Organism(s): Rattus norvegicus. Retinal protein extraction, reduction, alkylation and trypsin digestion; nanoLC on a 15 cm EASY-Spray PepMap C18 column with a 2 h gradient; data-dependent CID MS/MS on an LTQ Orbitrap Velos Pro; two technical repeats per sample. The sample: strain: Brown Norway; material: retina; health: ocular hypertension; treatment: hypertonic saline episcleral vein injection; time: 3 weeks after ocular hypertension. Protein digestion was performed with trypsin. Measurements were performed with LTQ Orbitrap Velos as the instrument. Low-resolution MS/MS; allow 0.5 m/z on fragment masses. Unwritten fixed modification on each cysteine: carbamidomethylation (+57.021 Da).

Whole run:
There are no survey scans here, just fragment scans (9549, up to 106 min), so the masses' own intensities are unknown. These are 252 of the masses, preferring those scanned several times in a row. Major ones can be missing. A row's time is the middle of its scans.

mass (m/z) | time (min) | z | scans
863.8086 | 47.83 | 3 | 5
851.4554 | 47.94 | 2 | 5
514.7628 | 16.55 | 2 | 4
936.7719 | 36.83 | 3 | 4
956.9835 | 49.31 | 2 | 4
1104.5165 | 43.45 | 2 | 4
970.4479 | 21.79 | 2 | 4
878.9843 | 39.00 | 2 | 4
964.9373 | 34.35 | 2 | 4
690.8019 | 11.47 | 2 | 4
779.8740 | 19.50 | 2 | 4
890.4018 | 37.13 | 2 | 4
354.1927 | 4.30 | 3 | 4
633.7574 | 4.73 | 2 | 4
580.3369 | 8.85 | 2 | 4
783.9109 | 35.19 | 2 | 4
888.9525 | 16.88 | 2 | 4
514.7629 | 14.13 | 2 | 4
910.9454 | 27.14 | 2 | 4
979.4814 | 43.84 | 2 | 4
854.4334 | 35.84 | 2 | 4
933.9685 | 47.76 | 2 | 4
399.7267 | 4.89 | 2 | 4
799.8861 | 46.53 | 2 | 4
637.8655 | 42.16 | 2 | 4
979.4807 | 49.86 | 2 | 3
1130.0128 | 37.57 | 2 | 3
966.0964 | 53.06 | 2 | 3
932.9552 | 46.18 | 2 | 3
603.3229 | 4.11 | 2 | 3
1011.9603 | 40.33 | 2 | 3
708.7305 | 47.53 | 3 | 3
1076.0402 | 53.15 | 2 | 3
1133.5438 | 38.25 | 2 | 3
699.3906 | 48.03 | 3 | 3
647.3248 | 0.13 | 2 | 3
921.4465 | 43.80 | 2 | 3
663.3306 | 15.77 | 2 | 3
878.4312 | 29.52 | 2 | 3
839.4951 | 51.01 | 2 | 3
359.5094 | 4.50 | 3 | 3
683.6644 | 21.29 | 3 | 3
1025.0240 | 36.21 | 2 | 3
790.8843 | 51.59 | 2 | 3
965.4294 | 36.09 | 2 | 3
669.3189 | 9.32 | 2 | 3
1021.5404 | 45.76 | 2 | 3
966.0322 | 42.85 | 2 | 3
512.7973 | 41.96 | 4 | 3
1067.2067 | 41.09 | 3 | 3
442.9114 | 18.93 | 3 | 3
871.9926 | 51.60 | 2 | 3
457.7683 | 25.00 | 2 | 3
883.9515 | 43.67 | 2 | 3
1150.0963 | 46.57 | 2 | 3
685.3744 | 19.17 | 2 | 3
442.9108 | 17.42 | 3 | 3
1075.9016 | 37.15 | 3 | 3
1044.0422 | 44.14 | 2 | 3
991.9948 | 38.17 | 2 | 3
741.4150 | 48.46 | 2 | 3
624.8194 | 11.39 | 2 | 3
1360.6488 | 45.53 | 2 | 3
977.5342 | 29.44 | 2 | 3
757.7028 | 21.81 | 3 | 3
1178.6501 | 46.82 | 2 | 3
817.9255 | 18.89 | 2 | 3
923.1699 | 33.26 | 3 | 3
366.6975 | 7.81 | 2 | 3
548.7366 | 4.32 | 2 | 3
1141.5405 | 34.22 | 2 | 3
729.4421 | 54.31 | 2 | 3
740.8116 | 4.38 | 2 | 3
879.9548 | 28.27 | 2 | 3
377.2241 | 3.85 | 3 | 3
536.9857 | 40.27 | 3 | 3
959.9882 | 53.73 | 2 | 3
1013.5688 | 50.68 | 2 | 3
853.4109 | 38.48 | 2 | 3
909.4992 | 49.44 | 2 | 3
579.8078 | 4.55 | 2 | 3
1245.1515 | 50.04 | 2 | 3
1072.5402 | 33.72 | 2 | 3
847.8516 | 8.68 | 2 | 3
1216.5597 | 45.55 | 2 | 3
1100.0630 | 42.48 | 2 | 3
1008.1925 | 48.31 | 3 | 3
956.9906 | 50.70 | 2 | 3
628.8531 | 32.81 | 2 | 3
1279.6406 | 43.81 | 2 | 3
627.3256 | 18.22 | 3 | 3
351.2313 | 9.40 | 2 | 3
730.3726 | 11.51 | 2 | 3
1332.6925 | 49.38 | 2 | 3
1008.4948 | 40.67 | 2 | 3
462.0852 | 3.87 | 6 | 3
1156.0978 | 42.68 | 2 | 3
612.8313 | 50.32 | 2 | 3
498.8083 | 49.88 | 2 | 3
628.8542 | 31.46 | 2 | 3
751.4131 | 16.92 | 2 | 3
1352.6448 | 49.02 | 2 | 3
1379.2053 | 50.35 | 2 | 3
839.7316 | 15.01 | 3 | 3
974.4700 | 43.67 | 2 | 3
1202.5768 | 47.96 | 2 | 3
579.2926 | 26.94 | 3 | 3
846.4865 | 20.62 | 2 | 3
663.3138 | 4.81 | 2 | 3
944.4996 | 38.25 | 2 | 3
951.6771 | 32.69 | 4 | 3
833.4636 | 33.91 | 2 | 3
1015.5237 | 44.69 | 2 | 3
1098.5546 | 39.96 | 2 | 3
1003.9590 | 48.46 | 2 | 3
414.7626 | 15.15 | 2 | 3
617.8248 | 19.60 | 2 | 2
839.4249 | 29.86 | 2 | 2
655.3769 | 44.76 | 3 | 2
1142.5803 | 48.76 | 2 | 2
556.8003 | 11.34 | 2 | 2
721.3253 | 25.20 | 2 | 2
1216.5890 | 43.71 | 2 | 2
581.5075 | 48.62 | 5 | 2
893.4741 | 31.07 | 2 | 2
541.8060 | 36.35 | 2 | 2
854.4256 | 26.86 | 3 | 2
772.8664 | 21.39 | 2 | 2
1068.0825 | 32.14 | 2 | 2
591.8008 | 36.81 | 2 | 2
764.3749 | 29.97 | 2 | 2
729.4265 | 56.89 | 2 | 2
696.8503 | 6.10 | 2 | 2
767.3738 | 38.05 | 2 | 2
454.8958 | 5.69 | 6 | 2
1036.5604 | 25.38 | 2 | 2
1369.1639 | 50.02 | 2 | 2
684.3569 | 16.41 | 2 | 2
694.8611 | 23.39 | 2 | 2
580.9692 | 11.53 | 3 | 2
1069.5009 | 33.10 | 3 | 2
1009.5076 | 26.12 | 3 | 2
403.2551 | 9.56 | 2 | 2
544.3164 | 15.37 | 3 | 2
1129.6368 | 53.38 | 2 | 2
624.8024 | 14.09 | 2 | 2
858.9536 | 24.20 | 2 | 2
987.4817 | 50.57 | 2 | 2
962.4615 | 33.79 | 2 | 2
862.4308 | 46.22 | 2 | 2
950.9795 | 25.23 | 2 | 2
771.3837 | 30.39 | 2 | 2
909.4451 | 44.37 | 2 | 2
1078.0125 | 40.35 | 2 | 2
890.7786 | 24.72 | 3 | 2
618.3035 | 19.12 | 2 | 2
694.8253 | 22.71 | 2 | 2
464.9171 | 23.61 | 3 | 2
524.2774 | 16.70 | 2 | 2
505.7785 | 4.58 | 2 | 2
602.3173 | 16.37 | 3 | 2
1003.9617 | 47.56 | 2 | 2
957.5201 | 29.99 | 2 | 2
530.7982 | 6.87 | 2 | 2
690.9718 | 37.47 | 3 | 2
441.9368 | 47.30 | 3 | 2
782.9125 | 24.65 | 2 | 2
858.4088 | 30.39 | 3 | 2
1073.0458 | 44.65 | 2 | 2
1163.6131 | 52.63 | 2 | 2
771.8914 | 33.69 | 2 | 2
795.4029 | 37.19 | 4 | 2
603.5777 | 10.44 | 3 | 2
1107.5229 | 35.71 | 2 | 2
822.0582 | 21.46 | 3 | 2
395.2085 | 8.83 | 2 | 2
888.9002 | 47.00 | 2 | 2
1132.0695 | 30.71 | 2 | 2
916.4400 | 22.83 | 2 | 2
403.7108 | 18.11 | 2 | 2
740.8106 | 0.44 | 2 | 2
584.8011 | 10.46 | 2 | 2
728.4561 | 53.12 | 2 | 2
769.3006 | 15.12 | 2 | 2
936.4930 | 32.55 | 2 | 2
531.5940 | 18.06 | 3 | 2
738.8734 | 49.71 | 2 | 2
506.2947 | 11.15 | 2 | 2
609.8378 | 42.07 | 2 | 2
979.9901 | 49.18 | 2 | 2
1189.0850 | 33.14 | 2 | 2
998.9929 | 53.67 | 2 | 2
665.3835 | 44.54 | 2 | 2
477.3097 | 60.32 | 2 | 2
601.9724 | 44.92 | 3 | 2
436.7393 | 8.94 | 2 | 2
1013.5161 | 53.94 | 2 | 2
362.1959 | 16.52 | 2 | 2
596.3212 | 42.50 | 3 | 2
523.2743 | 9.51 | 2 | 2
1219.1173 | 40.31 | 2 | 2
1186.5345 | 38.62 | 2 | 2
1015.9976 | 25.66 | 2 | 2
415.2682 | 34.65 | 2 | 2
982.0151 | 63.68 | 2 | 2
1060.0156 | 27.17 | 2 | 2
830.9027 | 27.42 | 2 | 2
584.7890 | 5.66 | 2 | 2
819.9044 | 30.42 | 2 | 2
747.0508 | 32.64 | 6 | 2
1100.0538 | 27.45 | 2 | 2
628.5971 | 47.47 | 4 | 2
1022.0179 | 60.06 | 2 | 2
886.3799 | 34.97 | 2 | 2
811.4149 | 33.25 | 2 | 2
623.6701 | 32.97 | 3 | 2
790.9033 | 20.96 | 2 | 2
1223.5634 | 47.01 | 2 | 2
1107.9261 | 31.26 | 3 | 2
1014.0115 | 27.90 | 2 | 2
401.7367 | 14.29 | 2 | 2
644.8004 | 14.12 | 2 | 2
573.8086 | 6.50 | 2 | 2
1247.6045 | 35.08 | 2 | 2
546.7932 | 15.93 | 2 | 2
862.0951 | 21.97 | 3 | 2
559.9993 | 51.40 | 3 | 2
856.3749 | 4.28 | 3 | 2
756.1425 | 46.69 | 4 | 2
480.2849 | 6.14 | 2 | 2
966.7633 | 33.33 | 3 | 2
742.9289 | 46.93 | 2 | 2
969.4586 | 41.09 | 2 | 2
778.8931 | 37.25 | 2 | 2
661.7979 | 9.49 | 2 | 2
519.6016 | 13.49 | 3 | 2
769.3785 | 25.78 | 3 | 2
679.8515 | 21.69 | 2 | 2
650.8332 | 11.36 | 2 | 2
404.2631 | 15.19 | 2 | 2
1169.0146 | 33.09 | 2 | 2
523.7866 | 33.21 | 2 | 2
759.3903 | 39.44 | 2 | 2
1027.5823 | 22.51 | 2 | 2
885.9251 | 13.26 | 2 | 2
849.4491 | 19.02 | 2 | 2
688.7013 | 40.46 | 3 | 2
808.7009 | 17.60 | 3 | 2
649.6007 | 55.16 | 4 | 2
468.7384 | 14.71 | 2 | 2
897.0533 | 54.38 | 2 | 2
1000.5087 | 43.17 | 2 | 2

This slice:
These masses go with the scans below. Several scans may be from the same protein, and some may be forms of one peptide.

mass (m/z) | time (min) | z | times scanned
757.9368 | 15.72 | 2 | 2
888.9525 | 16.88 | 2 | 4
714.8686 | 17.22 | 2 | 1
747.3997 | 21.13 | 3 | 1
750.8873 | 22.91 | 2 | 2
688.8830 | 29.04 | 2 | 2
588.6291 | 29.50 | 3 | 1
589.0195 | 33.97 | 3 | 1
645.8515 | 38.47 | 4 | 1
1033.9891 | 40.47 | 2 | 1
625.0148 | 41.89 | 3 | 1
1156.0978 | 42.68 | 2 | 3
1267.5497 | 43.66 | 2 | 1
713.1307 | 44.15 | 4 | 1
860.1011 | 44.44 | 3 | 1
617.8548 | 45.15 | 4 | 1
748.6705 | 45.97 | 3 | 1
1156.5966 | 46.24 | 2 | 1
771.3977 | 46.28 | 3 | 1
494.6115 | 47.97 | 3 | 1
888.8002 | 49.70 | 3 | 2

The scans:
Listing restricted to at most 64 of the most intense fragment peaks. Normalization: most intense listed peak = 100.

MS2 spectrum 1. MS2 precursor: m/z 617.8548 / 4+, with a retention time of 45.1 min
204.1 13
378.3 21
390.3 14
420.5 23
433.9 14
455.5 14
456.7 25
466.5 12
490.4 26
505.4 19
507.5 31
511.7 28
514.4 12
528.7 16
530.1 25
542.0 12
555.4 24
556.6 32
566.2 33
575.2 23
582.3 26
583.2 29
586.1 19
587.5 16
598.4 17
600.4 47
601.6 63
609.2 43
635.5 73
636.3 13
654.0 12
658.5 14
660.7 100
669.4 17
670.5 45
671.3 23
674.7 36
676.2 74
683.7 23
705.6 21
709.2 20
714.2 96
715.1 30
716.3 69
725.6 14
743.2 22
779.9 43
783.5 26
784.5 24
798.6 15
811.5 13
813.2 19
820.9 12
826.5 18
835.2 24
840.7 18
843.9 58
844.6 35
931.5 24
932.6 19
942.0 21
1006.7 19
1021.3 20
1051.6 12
Peaks accounted for: [(490.4, "b4"), (587.5, "b5"), (660.7, "y19 3+"), (670.5, "y12 2+"), (714.2, "y13 2+"), (779.9, "y14 2+"), (783.5, "b7"), (811.5, "y7-H2O or b16-H2O 2+"), (843.9, "y16 2+"), (942.0, "y18 2+")]
Best candidate: VQVYPPVGAMSAPTQLQLSLLKK (prob. 0.90)
From: S-arrestin (Sag, P15887)

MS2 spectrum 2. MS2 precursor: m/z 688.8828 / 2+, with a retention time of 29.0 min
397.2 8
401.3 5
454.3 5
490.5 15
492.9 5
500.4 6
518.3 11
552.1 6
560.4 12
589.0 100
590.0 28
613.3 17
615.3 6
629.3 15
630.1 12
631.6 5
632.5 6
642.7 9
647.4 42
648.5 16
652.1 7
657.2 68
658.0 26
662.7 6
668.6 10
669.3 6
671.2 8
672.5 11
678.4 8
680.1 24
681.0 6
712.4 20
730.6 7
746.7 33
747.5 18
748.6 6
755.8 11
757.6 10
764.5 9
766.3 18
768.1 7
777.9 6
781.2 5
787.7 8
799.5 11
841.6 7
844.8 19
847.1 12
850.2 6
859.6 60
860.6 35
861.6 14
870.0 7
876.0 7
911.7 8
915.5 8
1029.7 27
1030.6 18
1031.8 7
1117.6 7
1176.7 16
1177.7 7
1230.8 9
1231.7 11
Peaks accounted for: [(500.4, "b5-H2O"), (518.3, "b5"), (560.4, "y4"), (589.0, "y10 2+"), (647.4, "y5"), (648.5, "y5 isotope"), (680.1, "parent-H2O 2+"), (712.4, "b7-H2O"), (730.6, "b7"), (746.7, "y6"), (747.5, "y6 isotope"), (799.5, "b8-H2O"), (841.6, "y7-H2O"), (859.6, "y7"), (860.6, "y7 isotope"), (1029.7, "y9"), (1030.6, "y9 isotope"), (1117.6, "b10"), (1176.7, "y10"), (1177.7, "y10 isotope"), (1230.8, "b11")]
Best candidate: TVM[Oxidation]GILVSYHIK (prob. 0.99)
From: S-arrestin (Sag, P15887)

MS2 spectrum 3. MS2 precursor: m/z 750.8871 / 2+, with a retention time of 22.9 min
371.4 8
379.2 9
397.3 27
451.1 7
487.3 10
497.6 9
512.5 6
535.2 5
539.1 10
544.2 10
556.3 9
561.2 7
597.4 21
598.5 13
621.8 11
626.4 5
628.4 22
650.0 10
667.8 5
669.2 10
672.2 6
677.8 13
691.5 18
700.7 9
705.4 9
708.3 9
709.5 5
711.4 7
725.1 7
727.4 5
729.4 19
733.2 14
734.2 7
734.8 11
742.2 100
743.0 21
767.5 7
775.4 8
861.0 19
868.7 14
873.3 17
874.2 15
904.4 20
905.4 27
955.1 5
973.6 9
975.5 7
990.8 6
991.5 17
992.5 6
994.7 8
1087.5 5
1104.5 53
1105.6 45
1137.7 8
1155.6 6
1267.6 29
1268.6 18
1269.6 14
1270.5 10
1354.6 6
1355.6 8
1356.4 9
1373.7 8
Peaks accounted for: [(371.4, "b3"), (379.2, "y3-H2O"), (397.3, "y3"), (597.4, "y5"), (628.4, "b5"), (677.8, "b11 2+"), (708.3, "y6-H2O"), (742.2, "parent-H2O 2+"), (775.4, "b6"), (873.3, "y7"), (904.4, "b7"), (991.5, "b8"), (992.5, "b8 isotope"), (1087.5, "b9-NH3"), (1104.5, "b9"), (1105.6, "b9 isotope"), (1267.6, "b10"), (1354.6, "b11")]
Best candidate: ITRQEFESIYSK (prob. 0.99)
From: Recoverin (Rcvrn, A6HFI9)

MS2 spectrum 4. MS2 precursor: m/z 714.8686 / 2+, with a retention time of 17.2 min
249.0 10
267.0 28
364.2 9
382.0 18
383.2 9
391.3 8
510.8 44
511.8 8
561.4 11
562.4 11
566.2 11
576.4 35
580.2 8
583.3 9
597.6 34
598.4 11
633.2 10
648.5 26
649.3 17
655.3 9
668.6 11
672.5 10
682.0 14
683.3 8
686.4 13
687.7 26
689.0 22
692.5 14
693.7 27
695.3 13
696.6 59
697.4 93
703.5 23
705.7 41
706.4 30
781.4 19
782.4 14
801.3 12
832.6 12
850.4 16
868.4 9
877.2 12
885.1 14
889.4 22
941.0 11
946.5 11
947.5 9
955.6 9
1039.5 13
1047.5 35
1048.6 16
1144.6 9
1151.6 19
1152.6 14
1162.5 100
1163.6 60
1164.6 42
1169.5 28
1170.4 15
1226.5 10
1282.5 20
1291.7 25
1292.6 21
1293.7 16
Peaks accounted for: [(249.0, "b2-H2O"), (267.0, "b2"), (364.2, "b3-H2O"), (382.0, "b3"), (561.4, "y5"), (580.2, "b5-NH3"), (648.5, "y6"), (705.7, "parent-H2O 2+"), (781.4, "b7"), (832.6, "y8"), (850.4, "b8-H2O"), (868.4, "b8"), (946.5, "y9"), (1047.5, "y10"), (1048.6, "y10 isotope"), (1144.6, "y11-H2O"), (1151.6, "b11-H2O"), (1152.6, "b11-H2O isotope"), (1162.5, "y11"), (1163.6, "y11 isotope"), (1169.5, "b11"), (1170.4, "b11 isotope"), (1282.5, "b12"), (1291.7, "y12"), (1292.6, "y12 isotope")]
Best candidate: HEDTNLASSTIIK (prob. 0.99)
From: S-arrestin (Sag, P15887)

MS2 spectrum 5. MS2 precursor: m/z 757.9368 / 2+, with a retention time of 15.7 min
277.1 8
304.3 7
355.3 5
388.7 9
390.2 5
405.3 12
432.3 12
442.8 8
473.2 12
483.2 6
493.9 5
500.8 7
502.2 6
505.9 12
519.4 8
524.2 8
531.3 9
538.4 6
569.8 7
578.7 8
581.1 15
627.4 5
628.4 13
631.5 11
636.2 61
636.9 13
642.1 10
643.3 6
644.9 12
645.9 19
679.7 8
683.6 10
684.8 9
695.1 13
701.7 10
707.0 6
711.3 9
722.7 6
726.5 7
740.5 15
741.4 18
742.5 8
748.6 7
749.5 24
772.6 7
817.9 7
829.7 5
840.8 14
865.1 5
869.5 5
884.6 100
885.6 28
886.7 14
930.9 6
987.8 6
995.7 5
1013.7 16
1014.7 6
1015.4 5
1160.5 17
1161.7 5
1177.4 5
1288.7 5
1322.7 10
Peaks accounted for: [(304.3, "y2"), (355.3, "b3"), (432.3, "y3"), (442.8, "y7 2+"), (502.2, "b4"), (531.3, "y4"), (581.1, "y9 2+"), (631.5, "b5"), (636.2, "y10-H2O 2+"), (644.9, "y10 2+"), (701.7, "y11 2+"), (711.3, "b6-NH3"), (884.6, "y7"), (885.6, "y7 isotope"), (995.7, "y8-H2O"), (1013.7, "y8"), (1014.7, "y8 isotope"), (1160.5, "y9"), (1161.7, "y9 isotope"), (1288.7, "y10"), (1322.7, "b11-H2O")]
Best candidate: LIQFEPQKVKER (prob. 0.99)
From: Recoverin (Rcvrn, A6HFI9)

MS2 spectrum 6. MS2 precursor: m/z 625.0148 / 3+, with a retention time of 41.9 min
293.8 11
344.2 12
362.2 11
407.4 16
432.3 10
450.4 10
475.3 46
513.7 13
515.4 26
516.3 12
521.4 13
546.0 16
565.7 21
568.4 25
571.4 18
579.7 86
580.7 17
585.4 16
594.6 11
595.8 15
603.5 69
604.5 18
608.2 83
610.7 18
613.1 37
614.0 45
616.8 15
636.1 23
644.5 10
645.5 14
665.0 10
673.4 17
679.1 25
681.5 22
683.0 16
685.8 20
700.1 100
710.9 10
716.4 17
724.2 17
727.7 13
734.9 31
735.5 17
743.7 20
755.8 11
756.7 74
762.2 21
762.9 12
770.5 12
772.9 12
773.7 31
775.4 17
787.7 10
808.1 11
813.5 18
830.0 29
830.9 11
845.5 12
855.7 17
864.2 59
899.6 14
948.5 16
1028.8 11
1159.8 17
Peaks accounted for: [(344.2, "y3-H2O"), (362.2, "y3"), (450.4, "b9 2+"), (475.3, "y4"), (579.7, "b11 2+"), (603.5, "y5"), (604.5, "y5 isotope"), (636.1, "b12 2+"), (673.4, "b7"), (700.1, "b13 2+"), (716.4, "y6"), (756.7, "b14 2+"), (772.9, "y13 2+"), (813.5, "b15 2+"), (830.0, "y14 2+"), (845.5, "y7"), (864.2, "b16 2+"), (899.6, "b9")]
Best candidate: SGALSKEILEELQLNTK (prob. 0.99)
From: Recoverin (Rcvrn, A6HFI9)

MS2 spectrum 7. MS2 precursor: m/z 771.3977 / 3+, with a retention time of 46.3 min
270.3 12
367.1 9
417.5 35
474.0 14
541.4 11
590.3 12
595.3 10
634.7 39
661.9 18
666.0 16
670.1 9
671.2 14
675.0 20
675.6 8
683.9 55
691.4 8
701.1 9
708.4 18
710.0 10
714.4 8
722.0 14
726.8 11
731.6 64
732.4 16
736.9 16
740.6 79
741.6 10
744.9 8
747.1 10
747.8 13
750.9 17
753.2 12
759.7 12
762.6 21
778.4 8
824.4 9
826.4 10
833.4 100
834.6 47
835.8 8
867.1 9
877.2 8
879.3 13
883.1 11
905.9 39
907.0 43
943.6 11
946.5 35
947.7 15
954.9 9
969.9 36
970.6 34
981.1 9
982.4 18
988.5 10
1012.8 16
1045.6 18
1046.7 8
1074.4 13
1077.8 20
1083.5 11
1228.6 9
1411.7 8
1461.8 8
Peaks accounted for: [(417.5, "y7 2+"), (474.0, "y8 2+"), (634.7, "b13 2+"), (683.9, "b14 2+"), (740.6, "b15 2+"), (747.8, "y21 3+"), (833.4, "y7"), (877.2, "y15 2+"), (905.9, "y16 2+"), (943.6, "b19-H2O 2+"), (946.5, "y8"), (969.9, "y18 2+"), (1045.6, "y9"), (1046.7, "y9 isotope"), (1074.4, "b21-H2O 2+"), (1077.8, "y20 2+"), (1083.5, "b21 2+")]
Best candidate: ASN[Deamidated]TGAGDRFSSDVLPTLLVYK (prob. 0.30)
From: Phosducin (Pdc, P20942), if the peptide is right

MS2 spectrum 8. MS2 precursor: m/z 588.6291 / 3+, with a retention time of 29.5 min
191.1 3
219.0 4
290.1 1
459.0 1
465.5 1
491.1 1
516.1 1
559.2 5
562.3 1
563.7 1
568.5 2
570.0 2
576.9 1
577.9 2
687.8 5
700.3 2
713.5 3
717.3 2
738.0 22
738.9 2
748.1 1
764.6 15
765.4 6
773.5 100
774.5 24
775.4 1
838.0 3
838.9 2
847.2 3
Peaks accounted for: [(191.1, "a2"), (219.0, "b2"), (687.8, "y12 2+"), (738.0, "y13 2+"), (764.6, "y14-H2O 2+"), (773.5, "y14 2+"), (838.0, "y15-H2O 2+"), (847.2, "y15 2+")]
Best candidate: AFATDITDAEEDKIPK (prob. 0.90)
From: S-arrestin (Sag, P15887)

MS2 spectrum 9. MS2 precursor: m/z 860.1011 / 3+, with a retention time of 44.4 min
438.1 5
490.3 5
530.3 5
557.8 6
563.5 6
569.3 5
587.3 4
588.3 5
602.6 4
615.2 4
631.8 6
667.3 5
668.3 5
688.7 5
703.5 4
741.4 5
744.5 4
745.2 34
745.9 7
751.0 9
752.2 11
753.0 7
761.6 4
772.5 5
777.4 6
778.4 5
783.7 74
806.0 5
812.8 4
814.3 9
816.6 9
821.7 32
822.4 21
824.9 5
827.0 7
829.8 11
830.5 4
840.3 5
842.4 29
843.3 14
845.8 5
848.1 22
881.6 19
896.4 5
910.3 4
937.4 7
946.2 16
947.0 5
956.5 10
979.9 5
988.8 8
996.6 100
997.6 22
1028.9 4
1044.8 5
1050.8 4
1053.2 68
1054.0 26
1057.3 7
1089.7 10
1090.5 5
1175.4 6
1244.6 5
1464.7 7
Peaks accounted for: [(530.3, "y4"), (557.8, "y10 2+"), (587.3, "b5"), (745.2, "y19 3+"), (752.2, "y13 2+ or b13-H2O 2+"), (772.5, "y6"), (783.7, "y20 3+"), (816.6, "y14 2+"), (821.7, "y21 3+"), (881.6, "y15 2+"), (946.2, "b8"), (956.5, "y8"), (996.6, "y17 2+"), (1053.2, "y18 2+"), (1089.7, "b19 2+")]
Best candidate: DDDKLTEEEFIEGTLANKEILR (prob. 0.99)
From: Recoverin (Rcvrn, A6HFI9)

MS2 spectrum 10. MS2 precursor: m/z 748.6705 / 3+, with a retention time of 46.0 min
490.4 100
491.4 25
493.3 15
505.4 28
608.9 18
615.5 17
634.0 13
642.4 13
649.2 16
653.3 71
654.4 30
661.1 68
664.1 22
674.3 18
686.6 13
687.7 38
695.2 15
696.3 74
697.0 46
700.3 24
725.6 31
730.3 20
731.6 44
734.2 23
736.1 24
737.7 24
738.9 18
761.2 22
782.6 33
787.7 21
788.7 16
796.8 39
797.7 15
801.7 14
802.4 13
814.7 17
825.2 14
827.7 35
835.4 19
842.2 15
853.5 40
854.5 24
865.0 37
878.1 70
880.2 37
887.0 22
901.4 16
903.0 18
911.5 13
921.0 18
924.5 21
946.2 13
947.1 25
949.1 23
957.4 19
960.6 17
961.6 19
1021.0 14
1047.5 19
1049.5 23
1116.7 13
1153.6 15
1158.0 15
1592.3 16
Peaks accounted for: [(490.4, "y4"), (491.4, "y4 isotope"), (653.3, "y5"), (654.4, "y5 isotope"), (661.1, "b12 2+"), (664.1, "y11 2+"), (687.7, "b13-H2O 2+"), (696.3, "b13 2+"), (700.3, "b7-H2O"), (731.6, "b14 2+"), (782.6, "y6"), (787.7, "b15-H2O 2+"), (796.8, "b15 2+"), (835.4, "y7-H2O"), (853.5, "y7"), (854.5, "y7 isotope"), (878.1, "b16 2+"), (901.4, "b9-NH3"), (921.0, "y16 2+"), (924.5, "y8"), (1047.5, "b10"), (1049.5, "b19 2+")]
Best candidate: GCDALNSSLECLAAEYPM[Oxidation]VK (prob. 0.90)
From: Phosducin (Pdc, P20942)

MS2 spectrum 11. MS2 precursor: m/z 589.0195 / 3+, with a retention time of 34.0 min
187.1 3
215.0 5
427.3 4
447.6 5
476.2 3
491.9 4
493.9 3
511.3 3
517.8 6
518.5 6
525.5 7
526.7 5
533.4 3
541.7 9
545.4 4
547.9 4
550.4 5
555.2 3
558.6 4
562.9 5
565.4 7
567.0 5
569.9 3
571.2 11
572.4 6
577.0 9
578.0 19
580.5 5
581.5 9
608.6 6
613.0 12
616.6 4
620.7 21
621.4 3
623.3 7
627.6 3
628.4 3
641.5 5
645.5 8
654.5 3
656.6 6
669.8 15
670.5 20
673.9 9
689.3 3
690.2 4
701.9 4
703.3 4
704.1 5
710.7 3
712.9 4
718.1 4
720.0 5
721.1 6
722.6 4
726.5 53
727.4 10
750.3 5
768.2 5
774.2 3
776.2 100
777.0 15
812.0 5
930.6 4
Peaks accounted for: [(187.1, "a2"), (215.0, "b2"), (427.3, "b4"), (620.7, "y10 2+"), (623.3, "b6"), (669.8, "y11 2+"), (726.5, "y12 2+"), (776.2, "y13 2+")]
Best candidate: TLVLVPLLANN[Deamidated]RERR (prob. 0.25); or TLVLVPLLAN[Deamidated]NRERR (prob. 0.05); or TLVLVPLLANNR[Deamidated]ERR (prob. 0.05)
From: S-arrestin (Sag, P15887), if the peptide is right

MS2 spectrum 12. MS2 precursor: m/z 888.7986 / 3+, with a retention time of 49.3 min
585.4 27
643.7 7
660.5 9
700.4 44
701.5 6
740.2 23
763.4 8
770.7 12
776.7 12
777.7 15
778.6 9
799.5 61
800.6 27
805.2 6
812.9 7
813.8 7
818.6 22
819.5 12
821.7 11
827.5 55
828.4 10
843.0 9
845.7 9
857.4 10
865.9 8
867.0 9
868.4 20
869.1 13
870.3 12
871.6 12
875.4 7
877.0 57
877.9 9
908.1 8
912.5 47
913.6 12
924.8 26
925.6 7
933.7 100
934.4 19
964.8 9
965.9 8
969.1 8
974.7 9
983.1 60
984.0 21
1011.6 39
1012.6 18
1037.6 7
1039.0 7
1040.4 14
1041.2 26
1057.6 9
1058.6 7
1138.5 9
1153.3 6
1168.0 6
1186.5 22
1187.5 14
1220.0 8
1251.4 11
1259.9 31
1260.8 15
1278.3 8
Peaks accounted for: [(585.4, "y5"), (700.4, "y6"), (701.5, "y6 isotope"), (740.2, "y14 2+"), (799.5, "y7"), (800.6, "y7 isotope"), (827.5, "b15 2+"), (877.0, "b16 2+"), (912.5, "y8"), (913.6, "y8 isotope"), (933.7, "b17 2+"), (983.1, "b18 2+"), (1011.6, "y9"), (1012.6, "y9 isotope"), (1040.4, "b9-NH3 or b19 2+"), (1057.6, "b9"), (1058.6, "b9 isotope"), (1186.5, "b10"), (1187.5, "b10 isotope"), (1259.9, "b23 2+")]
Best candidate: DYIDHVSQVEPVDGVVLVDPELVK (prob. 0.90)
From: S-arrestin (Sag, P15887)

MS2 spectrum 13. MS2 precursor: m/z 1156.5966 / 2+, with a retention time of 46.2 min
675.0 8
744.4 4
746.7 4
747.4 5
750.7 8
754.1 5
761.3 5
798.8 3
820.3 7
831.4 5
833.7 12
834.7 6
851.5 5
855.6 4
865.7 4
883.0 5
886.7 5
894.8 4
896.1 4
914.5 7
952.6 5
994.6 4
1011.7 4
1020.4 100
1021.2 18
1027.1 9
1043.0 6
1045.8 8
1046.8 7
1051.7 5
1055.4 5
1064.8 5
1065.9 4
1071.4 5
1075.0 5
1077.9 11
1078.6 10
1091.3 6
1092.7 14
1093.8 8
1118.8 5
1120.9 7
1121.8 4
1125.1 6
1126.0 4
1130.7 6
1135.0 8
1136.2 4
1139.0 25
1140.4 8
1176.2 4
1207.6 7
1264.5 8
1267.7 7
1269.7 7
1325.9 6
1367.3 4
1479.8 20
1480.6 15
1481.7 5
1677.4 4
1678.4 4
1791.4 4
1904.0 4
Peaks accounted for: [(675.0, "b14-H2O 2+ or b8"), (831.4, "b9"), (833.7, "y7"), (834.7, "y7 isotope"), (1020.4, "y19 2+"), (1045.8, "y9"), (1046.8, "y9 isotope"), (1077.9, "y20 2+"), (1267.7, "b13"), (1479.8, "b15"), (1480.6, "b15 isotope"), (1904.0, "b19")]
Best candidate: ASN[Deamidated]TGAGDRFSSDVLPTLLVYK (prob. 0.90)
From: Phosducin (Pdc, P20942)

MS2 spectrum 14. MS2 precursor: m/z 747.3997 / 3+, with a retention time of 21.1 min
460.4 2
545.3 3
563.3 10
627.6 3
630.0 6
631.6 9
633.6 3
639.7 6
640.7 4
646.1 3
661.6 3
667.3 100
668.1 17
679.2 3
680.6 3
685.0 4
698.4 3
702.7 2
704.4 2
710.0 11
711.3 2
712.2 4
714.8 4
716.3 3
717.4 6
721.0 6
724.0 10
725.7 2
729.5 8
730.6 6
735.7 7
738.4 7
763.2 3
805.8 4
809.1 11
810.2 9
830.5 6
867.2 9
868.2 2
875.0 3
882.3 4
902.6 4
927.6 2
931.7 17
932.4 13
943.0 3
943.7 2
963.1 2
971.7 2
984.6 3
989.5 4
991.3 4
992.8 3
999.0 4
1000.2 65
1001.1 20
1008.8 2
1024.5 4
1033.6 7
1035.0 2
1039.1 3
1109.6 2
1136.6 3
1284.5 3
Peaks accounted for: [(460.4, "y4"), (667.3, "y18 3+"), (710.0, "y19 3+"), (717.4, "y6"), (830.5, "y7"), (867.2, "y16 2+"), (931.7, "y17 2+"), (943.7, "y8"), (1000.2, "y18 2+"), (1033.6, "b19 2+"), (1109.6, "b10")]
Best candidate: IKHEDTNLASSTIIKEGIDR (prob. 0.99)
From: S-arrestin (Sag, P15887)

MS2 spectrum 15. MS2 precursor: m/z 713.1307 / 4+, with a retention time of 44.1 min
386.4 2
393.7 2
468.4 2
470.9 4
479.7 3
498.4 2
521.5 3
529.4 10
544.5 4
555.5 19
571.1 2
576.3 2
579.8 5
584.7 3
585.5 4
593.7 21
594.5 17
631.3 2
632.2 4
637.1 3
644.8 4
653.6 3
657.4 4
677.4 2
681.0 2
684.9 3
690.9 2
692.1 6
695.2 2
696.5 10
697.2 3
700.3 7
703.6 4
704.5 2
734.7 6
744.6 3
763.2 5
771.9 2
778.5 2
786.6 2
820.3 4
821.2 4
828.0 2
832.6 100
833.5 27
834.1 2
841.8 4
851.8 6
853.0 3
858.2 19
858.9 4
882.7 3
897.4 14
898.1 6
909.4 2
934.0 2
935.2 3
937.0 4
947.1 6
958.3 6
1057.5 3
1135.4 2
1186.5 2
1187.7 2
Against scan 12, the neutral mass is about 185.12 Da heavier. Shared peaks include that scan's b9 and b10. Shifted by that mass, divided by the ion's charge: scan 12's y14 2+ to 832.6 (y16 2+ here).
Peaks accounted for: [(529.4, "b9 2+"), (544.5, "y5"), (555.5, "y16 3+"), (593.7, "b10 2+"), (734.7, "y14 2+"), (832.6, "y16 2+"), (858.2, "y24 3+"), (897.4, "y17 2+"), (958.3, "b8"), (1057.5, "b9"), (1186.5, "b10"), (1187.7, "b10 isotope")]
Best candidate: DYIDHVSQVEPVDGVVLVDPELVKGK (prob. 0.90)
From: S-arrestin (Sag, P15887)

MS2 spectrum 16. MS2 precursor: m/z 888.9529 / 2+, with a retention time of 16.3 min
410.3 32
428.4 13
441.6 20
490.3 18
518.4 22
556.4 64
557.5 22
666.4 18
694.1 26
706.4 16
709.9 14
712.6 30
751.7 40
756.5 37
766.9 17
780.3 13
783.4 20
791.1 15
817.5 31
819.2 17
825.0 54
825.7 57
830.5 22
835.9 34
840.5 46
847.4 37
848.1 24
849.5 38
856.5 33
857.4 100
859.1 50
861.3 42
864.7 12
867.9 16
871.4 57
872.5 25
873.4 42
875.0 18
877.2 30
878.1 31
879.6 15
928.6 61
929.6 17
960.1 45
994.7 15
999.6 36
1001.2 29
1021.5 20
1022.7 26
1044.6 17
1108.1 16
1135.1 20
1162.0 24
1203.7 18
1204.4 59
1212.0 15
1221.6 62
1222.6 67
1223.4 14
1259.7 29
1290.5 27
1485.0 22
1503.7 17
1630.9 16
Peaks accounted for: [(490.3, "a4"), (518.4, "b4"), (556.4, "y5"), (557.5, "y5 isotope"), (706.4, "a6"), (751.7, "y14 2+"), (756.5, "y7"), (849.5, "b7"), (871.4, "y8"), (872.5, "y8 isotope"), (928.6, "y9"), (929.6, "y9 isotope"), (1021.5, "b9"), (1203.7, "b11-H2O"), (1221.6, "b11"), (1259.7, "y12"), (1630.9, "b15")]
Best candidate: FKLESEDGDSIPPSKK (prob. 0.99)
From: Phosducin (Pdc, P20942)

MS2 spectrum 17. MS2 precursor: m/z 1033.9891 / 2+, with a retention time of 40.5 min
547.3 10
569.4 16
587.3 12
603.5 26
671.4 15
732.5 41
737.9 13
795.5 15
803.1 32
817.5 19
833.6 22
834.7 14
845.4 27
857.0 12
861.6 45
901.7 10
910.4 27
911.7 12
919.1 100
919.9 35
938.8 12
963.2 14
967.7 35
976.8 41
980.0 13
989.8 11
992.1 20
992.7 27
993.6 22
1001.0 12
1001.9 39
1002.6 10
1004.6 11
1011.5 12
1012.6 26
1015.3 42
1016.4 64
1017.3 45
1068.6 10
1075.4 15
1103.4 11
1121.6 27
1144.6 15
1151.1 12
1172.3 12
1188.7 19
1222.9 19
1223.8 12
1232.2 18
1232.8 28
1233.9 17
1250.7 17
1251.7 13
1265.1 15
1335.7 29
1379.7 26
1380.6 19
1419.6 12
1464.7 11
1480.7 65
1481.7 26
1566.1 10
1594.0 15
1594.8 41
Peaks accounted for: [(569.4, "b5-H2O"), (587.3, "b5"), (603.5, "y6"), (671.4, "b6-NH3"), (732.5, "y7"), (817.5, "b7"), (845.4, "y8"), (861.6, "y15 2+"), (919.1, "y16 2+"), (976.8, "y17 2+"), (992.7, "y9"), (1075.4, "b9"), (1121.6, "y10"), (1250.7, "y11"), (1251.7, "y11 isotope"), (1335.7, "b11"), (1379.7, "y12"), (1380.6, "y12 isotope"), (1464.7, "b12"), (1480.7, "y13"), (1481.7, "y13 isotope"), (1594.0, "y14")]
Best candidate: DDDKLTEEEFIEGTLANK (prob. 0.99)
From: Recoverin (Rcvrn, A6HFI9)

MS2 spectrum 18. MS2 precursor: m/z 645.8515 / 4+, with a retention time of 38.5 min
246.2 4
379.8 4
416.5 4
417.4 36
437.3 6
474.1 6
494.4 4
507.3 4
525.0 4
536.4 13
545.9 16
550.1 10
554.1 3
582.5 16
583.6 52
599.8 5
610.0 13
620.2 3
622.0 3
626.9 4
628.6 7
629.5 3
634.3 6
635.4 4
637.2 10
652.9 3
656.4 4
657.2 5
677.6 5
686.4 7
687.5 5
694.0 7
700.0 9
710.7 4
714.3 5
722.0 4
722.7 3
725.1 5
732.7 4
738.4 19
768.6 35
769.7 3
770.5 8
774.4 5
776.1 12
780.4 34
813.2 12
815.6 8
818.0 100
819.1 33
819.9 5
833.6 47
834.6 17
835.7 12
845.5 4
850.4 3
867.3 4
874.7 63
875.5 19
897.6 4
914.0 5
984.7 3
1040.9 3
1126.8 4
Peaks accounted for: [(417.4, "y7 2+"), (545.9, "b16 3+"), (550.1, "b11 2+"), (583.6, "b17 3+"), (768.6, "b15 2+"), (815.6, "y7-H2O"), (818.0, "b16 2+"), (833.6, "y7"), (834.6, "y7 isotope"), (874.7, "b17 2+")]
Best candidate: IRASNTGAGDRFSSDVLPTLLVYK (prob. 0.90)
From: Phosducin (Pdc, P20942)

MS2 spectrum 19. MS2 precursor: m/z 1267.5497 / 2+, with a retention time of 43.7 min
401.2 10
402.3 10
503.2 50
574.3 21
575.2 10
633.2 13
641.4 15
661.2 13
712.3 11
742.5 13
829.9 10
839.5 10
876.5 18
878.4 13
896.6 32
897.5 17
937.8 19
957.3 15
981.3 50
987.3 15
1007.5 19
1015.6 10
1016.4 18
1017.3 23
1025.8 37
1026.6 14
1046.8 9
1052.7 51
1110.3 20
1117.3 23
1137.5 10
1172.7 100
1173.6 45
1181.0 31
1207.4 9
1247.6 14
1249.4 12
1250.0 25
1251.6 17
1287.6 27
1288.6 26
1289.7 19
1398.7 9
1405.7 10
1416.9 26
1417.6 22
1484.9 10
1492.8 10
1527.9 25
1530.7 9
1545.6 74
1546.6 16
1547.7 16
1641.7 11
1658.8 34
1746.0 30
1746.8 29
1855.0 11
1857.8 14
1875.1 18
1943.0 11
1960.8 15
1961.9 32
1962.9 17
Peaks accounted for: [(503.2, "b4"), (574.3, "b5"), (575.2, "b5 isotope"), (633.2, "a6"), (661.2, "b6"), (829.9, "y15 2+"), (839.5, "y8"), (876.5, "b8"), (896.6, "y9"), (897.5, "y9 isotope"), (937.8, "y17 2+"), (981.3, "y18 2+"), (1007.5, "y10-H2O or y19-H2O 2+"), (1025.8, "y10"), (1172.7, "y11"), (1173.6, "y11 isotope"), (1181.0, "y22 2+"), (1247.6, "b11"), (1287.6, "y12"), (1288.6, "y12 isotope"), (1398.7, "y13-H2O"), (1416.9, "y13"), (1492.8, "b13-NH3"), (1545.6, "y14"), (1546.6, "y14 isotope"), (1658.8, "y15"), (1746.0, "y16"), (1746.8, "y16 isotope"), (1943.0, "y18-H2O"), (1960.8, "y18")]
Best candidate: [Acetyl]-MEEAASQSLEEDFEGQATHTGPK (prob. 0.99)
From: Phosducin (Pdc, P20942)

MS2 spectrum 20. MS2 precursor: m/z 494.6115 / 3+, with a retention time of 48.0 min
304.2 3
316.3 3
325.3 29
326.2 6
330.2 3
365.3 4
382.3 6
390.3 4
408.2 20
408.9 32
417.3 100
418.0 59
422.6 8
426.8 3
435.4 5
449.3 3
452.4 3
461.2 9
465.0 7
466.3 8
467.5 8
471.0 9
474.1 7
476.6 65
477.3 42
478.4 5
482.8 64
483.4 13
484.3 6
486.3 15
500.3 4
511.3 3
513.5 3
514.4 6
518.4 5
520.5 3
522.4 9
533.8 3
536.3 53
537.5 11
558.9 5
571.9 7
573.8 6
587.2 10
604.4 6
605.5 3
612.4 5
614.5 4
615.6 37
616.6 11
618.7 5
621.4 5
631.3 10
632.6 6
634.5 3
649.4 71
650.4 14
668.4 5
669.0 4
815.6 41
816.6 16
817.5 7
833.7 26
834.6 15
Relative to scan 18, this peptide measures about 1098.56 Da lighter. Recurring here: scan 18's y7 and y7 2+. Moved by the same mass, divided by the ion's charge: that scan's b17 2+ to 325.3 (b6 2+ here).
Peaks accounted for: [(304.2, "b3-H2O"), (325.3, "b6 2+"), (417.3, "y7 2+"), (522.4, "y4"), (536.3, "b5"), (587.2, "b11 2+"), (649.4, "b6"), (650.4, "b6 isotope"), (833.7, "y7"), (834.6, "y7 isotope")]
Best candidate: FSSDVLPTLLVYK (prob. 0.85)
From: Phosducin (Pdc, P20942)

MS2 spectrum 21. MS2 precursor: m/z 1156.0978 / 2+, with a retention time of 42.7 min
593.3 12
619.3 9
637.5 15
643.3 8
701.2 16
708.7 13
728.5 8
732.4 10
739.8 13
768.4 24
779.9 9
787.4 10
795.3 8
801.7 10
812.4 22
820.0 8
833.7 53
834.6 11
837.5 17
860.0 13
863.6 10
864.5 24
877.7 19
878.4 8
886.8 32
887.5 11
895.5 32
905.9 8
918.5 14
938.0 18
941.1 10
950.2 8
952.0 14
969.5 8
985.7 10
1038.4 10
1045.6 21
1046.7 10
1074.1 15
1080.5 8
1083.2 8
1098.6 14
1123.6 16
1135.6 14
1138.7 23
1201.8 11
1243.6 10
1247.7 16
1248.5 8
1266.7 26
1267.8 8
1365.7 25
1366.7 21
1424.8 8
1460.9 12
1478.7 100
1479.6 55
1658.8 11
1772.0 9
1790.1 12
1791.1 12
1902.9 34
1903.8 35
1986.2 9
Compared with scan 20, this peptide measures about 829.37 Da heavier. The peaks in common include that scan's y7. Moved by the same mass: that scan's b5 to 1365.7 (b14 here), b6 to 1478.7 (b15 here).
Peaks accounted for: [(812.4, "b9-H2O"), (833.7, "y7"), (834.6, "y7 isotope"), (895.5, "b18 2+"), (941.1, "y17 2+"), (969.5, "y18 2+"), (1045.6, "y9"), (1046.7, "y9 isotope"), (1083.2, "b21 2+"), (1247.7, "y11"), (1266.7, "b13"), (1267.8, "b13 isotope"), (1365.7, "b14"), (1366.7, "b14 isotope"), (1478.7, "b15"), (1479.6, "b15 isotope"), (1658.8, "b17-H2O"), (1772.0, "b18-H2O"), (1902.9, "b19"), (1903.8, "b19 isotope")]
Best candidate: ASNTGAGDRFSSDVLPTLLVYK (prob. 0.90)
From: Phosducin (Pdc, P20942)

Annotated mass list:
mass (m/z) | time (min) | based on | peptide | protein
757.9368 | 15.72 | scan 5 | LIQFEPQKVKER | Rcvrn
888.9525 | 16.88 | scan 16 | FKLESEDGDSIPPSKK | Pdc
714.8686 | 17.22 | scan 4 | HEDTNLASSTIIK | Sag
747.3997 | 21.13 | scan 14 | IKHEDTNLASSTIIKEGIDR | Sag
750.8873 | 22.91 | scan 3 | ITRQEFESIYSK | Rcvrn
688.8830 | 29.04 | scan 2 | TVM[Oxidation]GILVSYHIK | Sag
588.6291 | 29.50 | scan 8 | AFATDITDAEEDKIPK | Sag
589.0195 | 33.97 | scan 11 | TLVLVPLLANN[Deamidated]RERR (only a guess) | Sag, if the peptide is right
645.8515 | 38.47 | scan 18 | IRASNTGAGDRFSSDVLPTLLVYK | Pdc
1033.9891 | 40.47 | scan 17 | DDDKLTEEEFIEGTLANK | Rcvrn
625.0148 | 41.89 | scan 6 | SGALSKEILEELQLNTK | Rcvrn
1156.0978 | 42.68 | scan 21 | ASNTGAGDRFSSDVLPTLLVYK | Pdc
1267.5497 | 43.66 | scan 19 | [Acetyl]-MEEAASQSLEEDFEGQATHTGPK | Pdc
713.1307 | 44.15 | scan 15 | DYIDHVSQVEPVDGVVLVDPELVKGK | Sag
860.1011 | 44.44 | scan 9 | DDDKLTEEEFIEGTLANKEILR | Rcvrn
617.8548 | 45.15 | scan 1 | VQVYPPVGAMSAPTQLQLSLLKK | Sag
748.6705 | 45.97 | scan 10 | GCDALNSSLECLAAEYPM[Oxidation]VK | Pdc
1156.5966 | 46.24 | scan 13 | ASN[Deamidated]TGAGDRFSSDVLPTLLVYK | Pdc
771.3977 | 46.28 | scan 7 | ASN[Deamidated]TGAGDRFSSDVLPTLLVYK (only a guess) | Pdc, if the peptide is right
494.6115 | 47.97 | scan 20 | FSSDVLPTLLVYK | Pdc
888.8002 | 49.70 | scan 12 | DYIDHVSQVEPVDGVVLVDPELVK | Sag

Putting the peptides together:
- Scans 1, 2, 4, 8, 12, 14 and 15: 7 peptides of S-arrestin (Sag, P15887). These scans cover residues 31-56, 89-111, 152-167 and 300-331 of its 403 residues. Scan 11 may belong here too.
- Scans 3, 5, 6, 9 and 17: 5 peptides of Recoverin (Rcvrn, A6HFI9). These scans cover residues 6-22, 44-55 and 163-196 of its 202 residues.
- Scans 10, 13, 16, 18, 19, 20 and 21: 6 peptides of Phosducin (Pdc, P20942). These scans cover residues 1-23, 32-47, 147-166 and 170-193 of its 246 residues. Scan 7 may belong here too.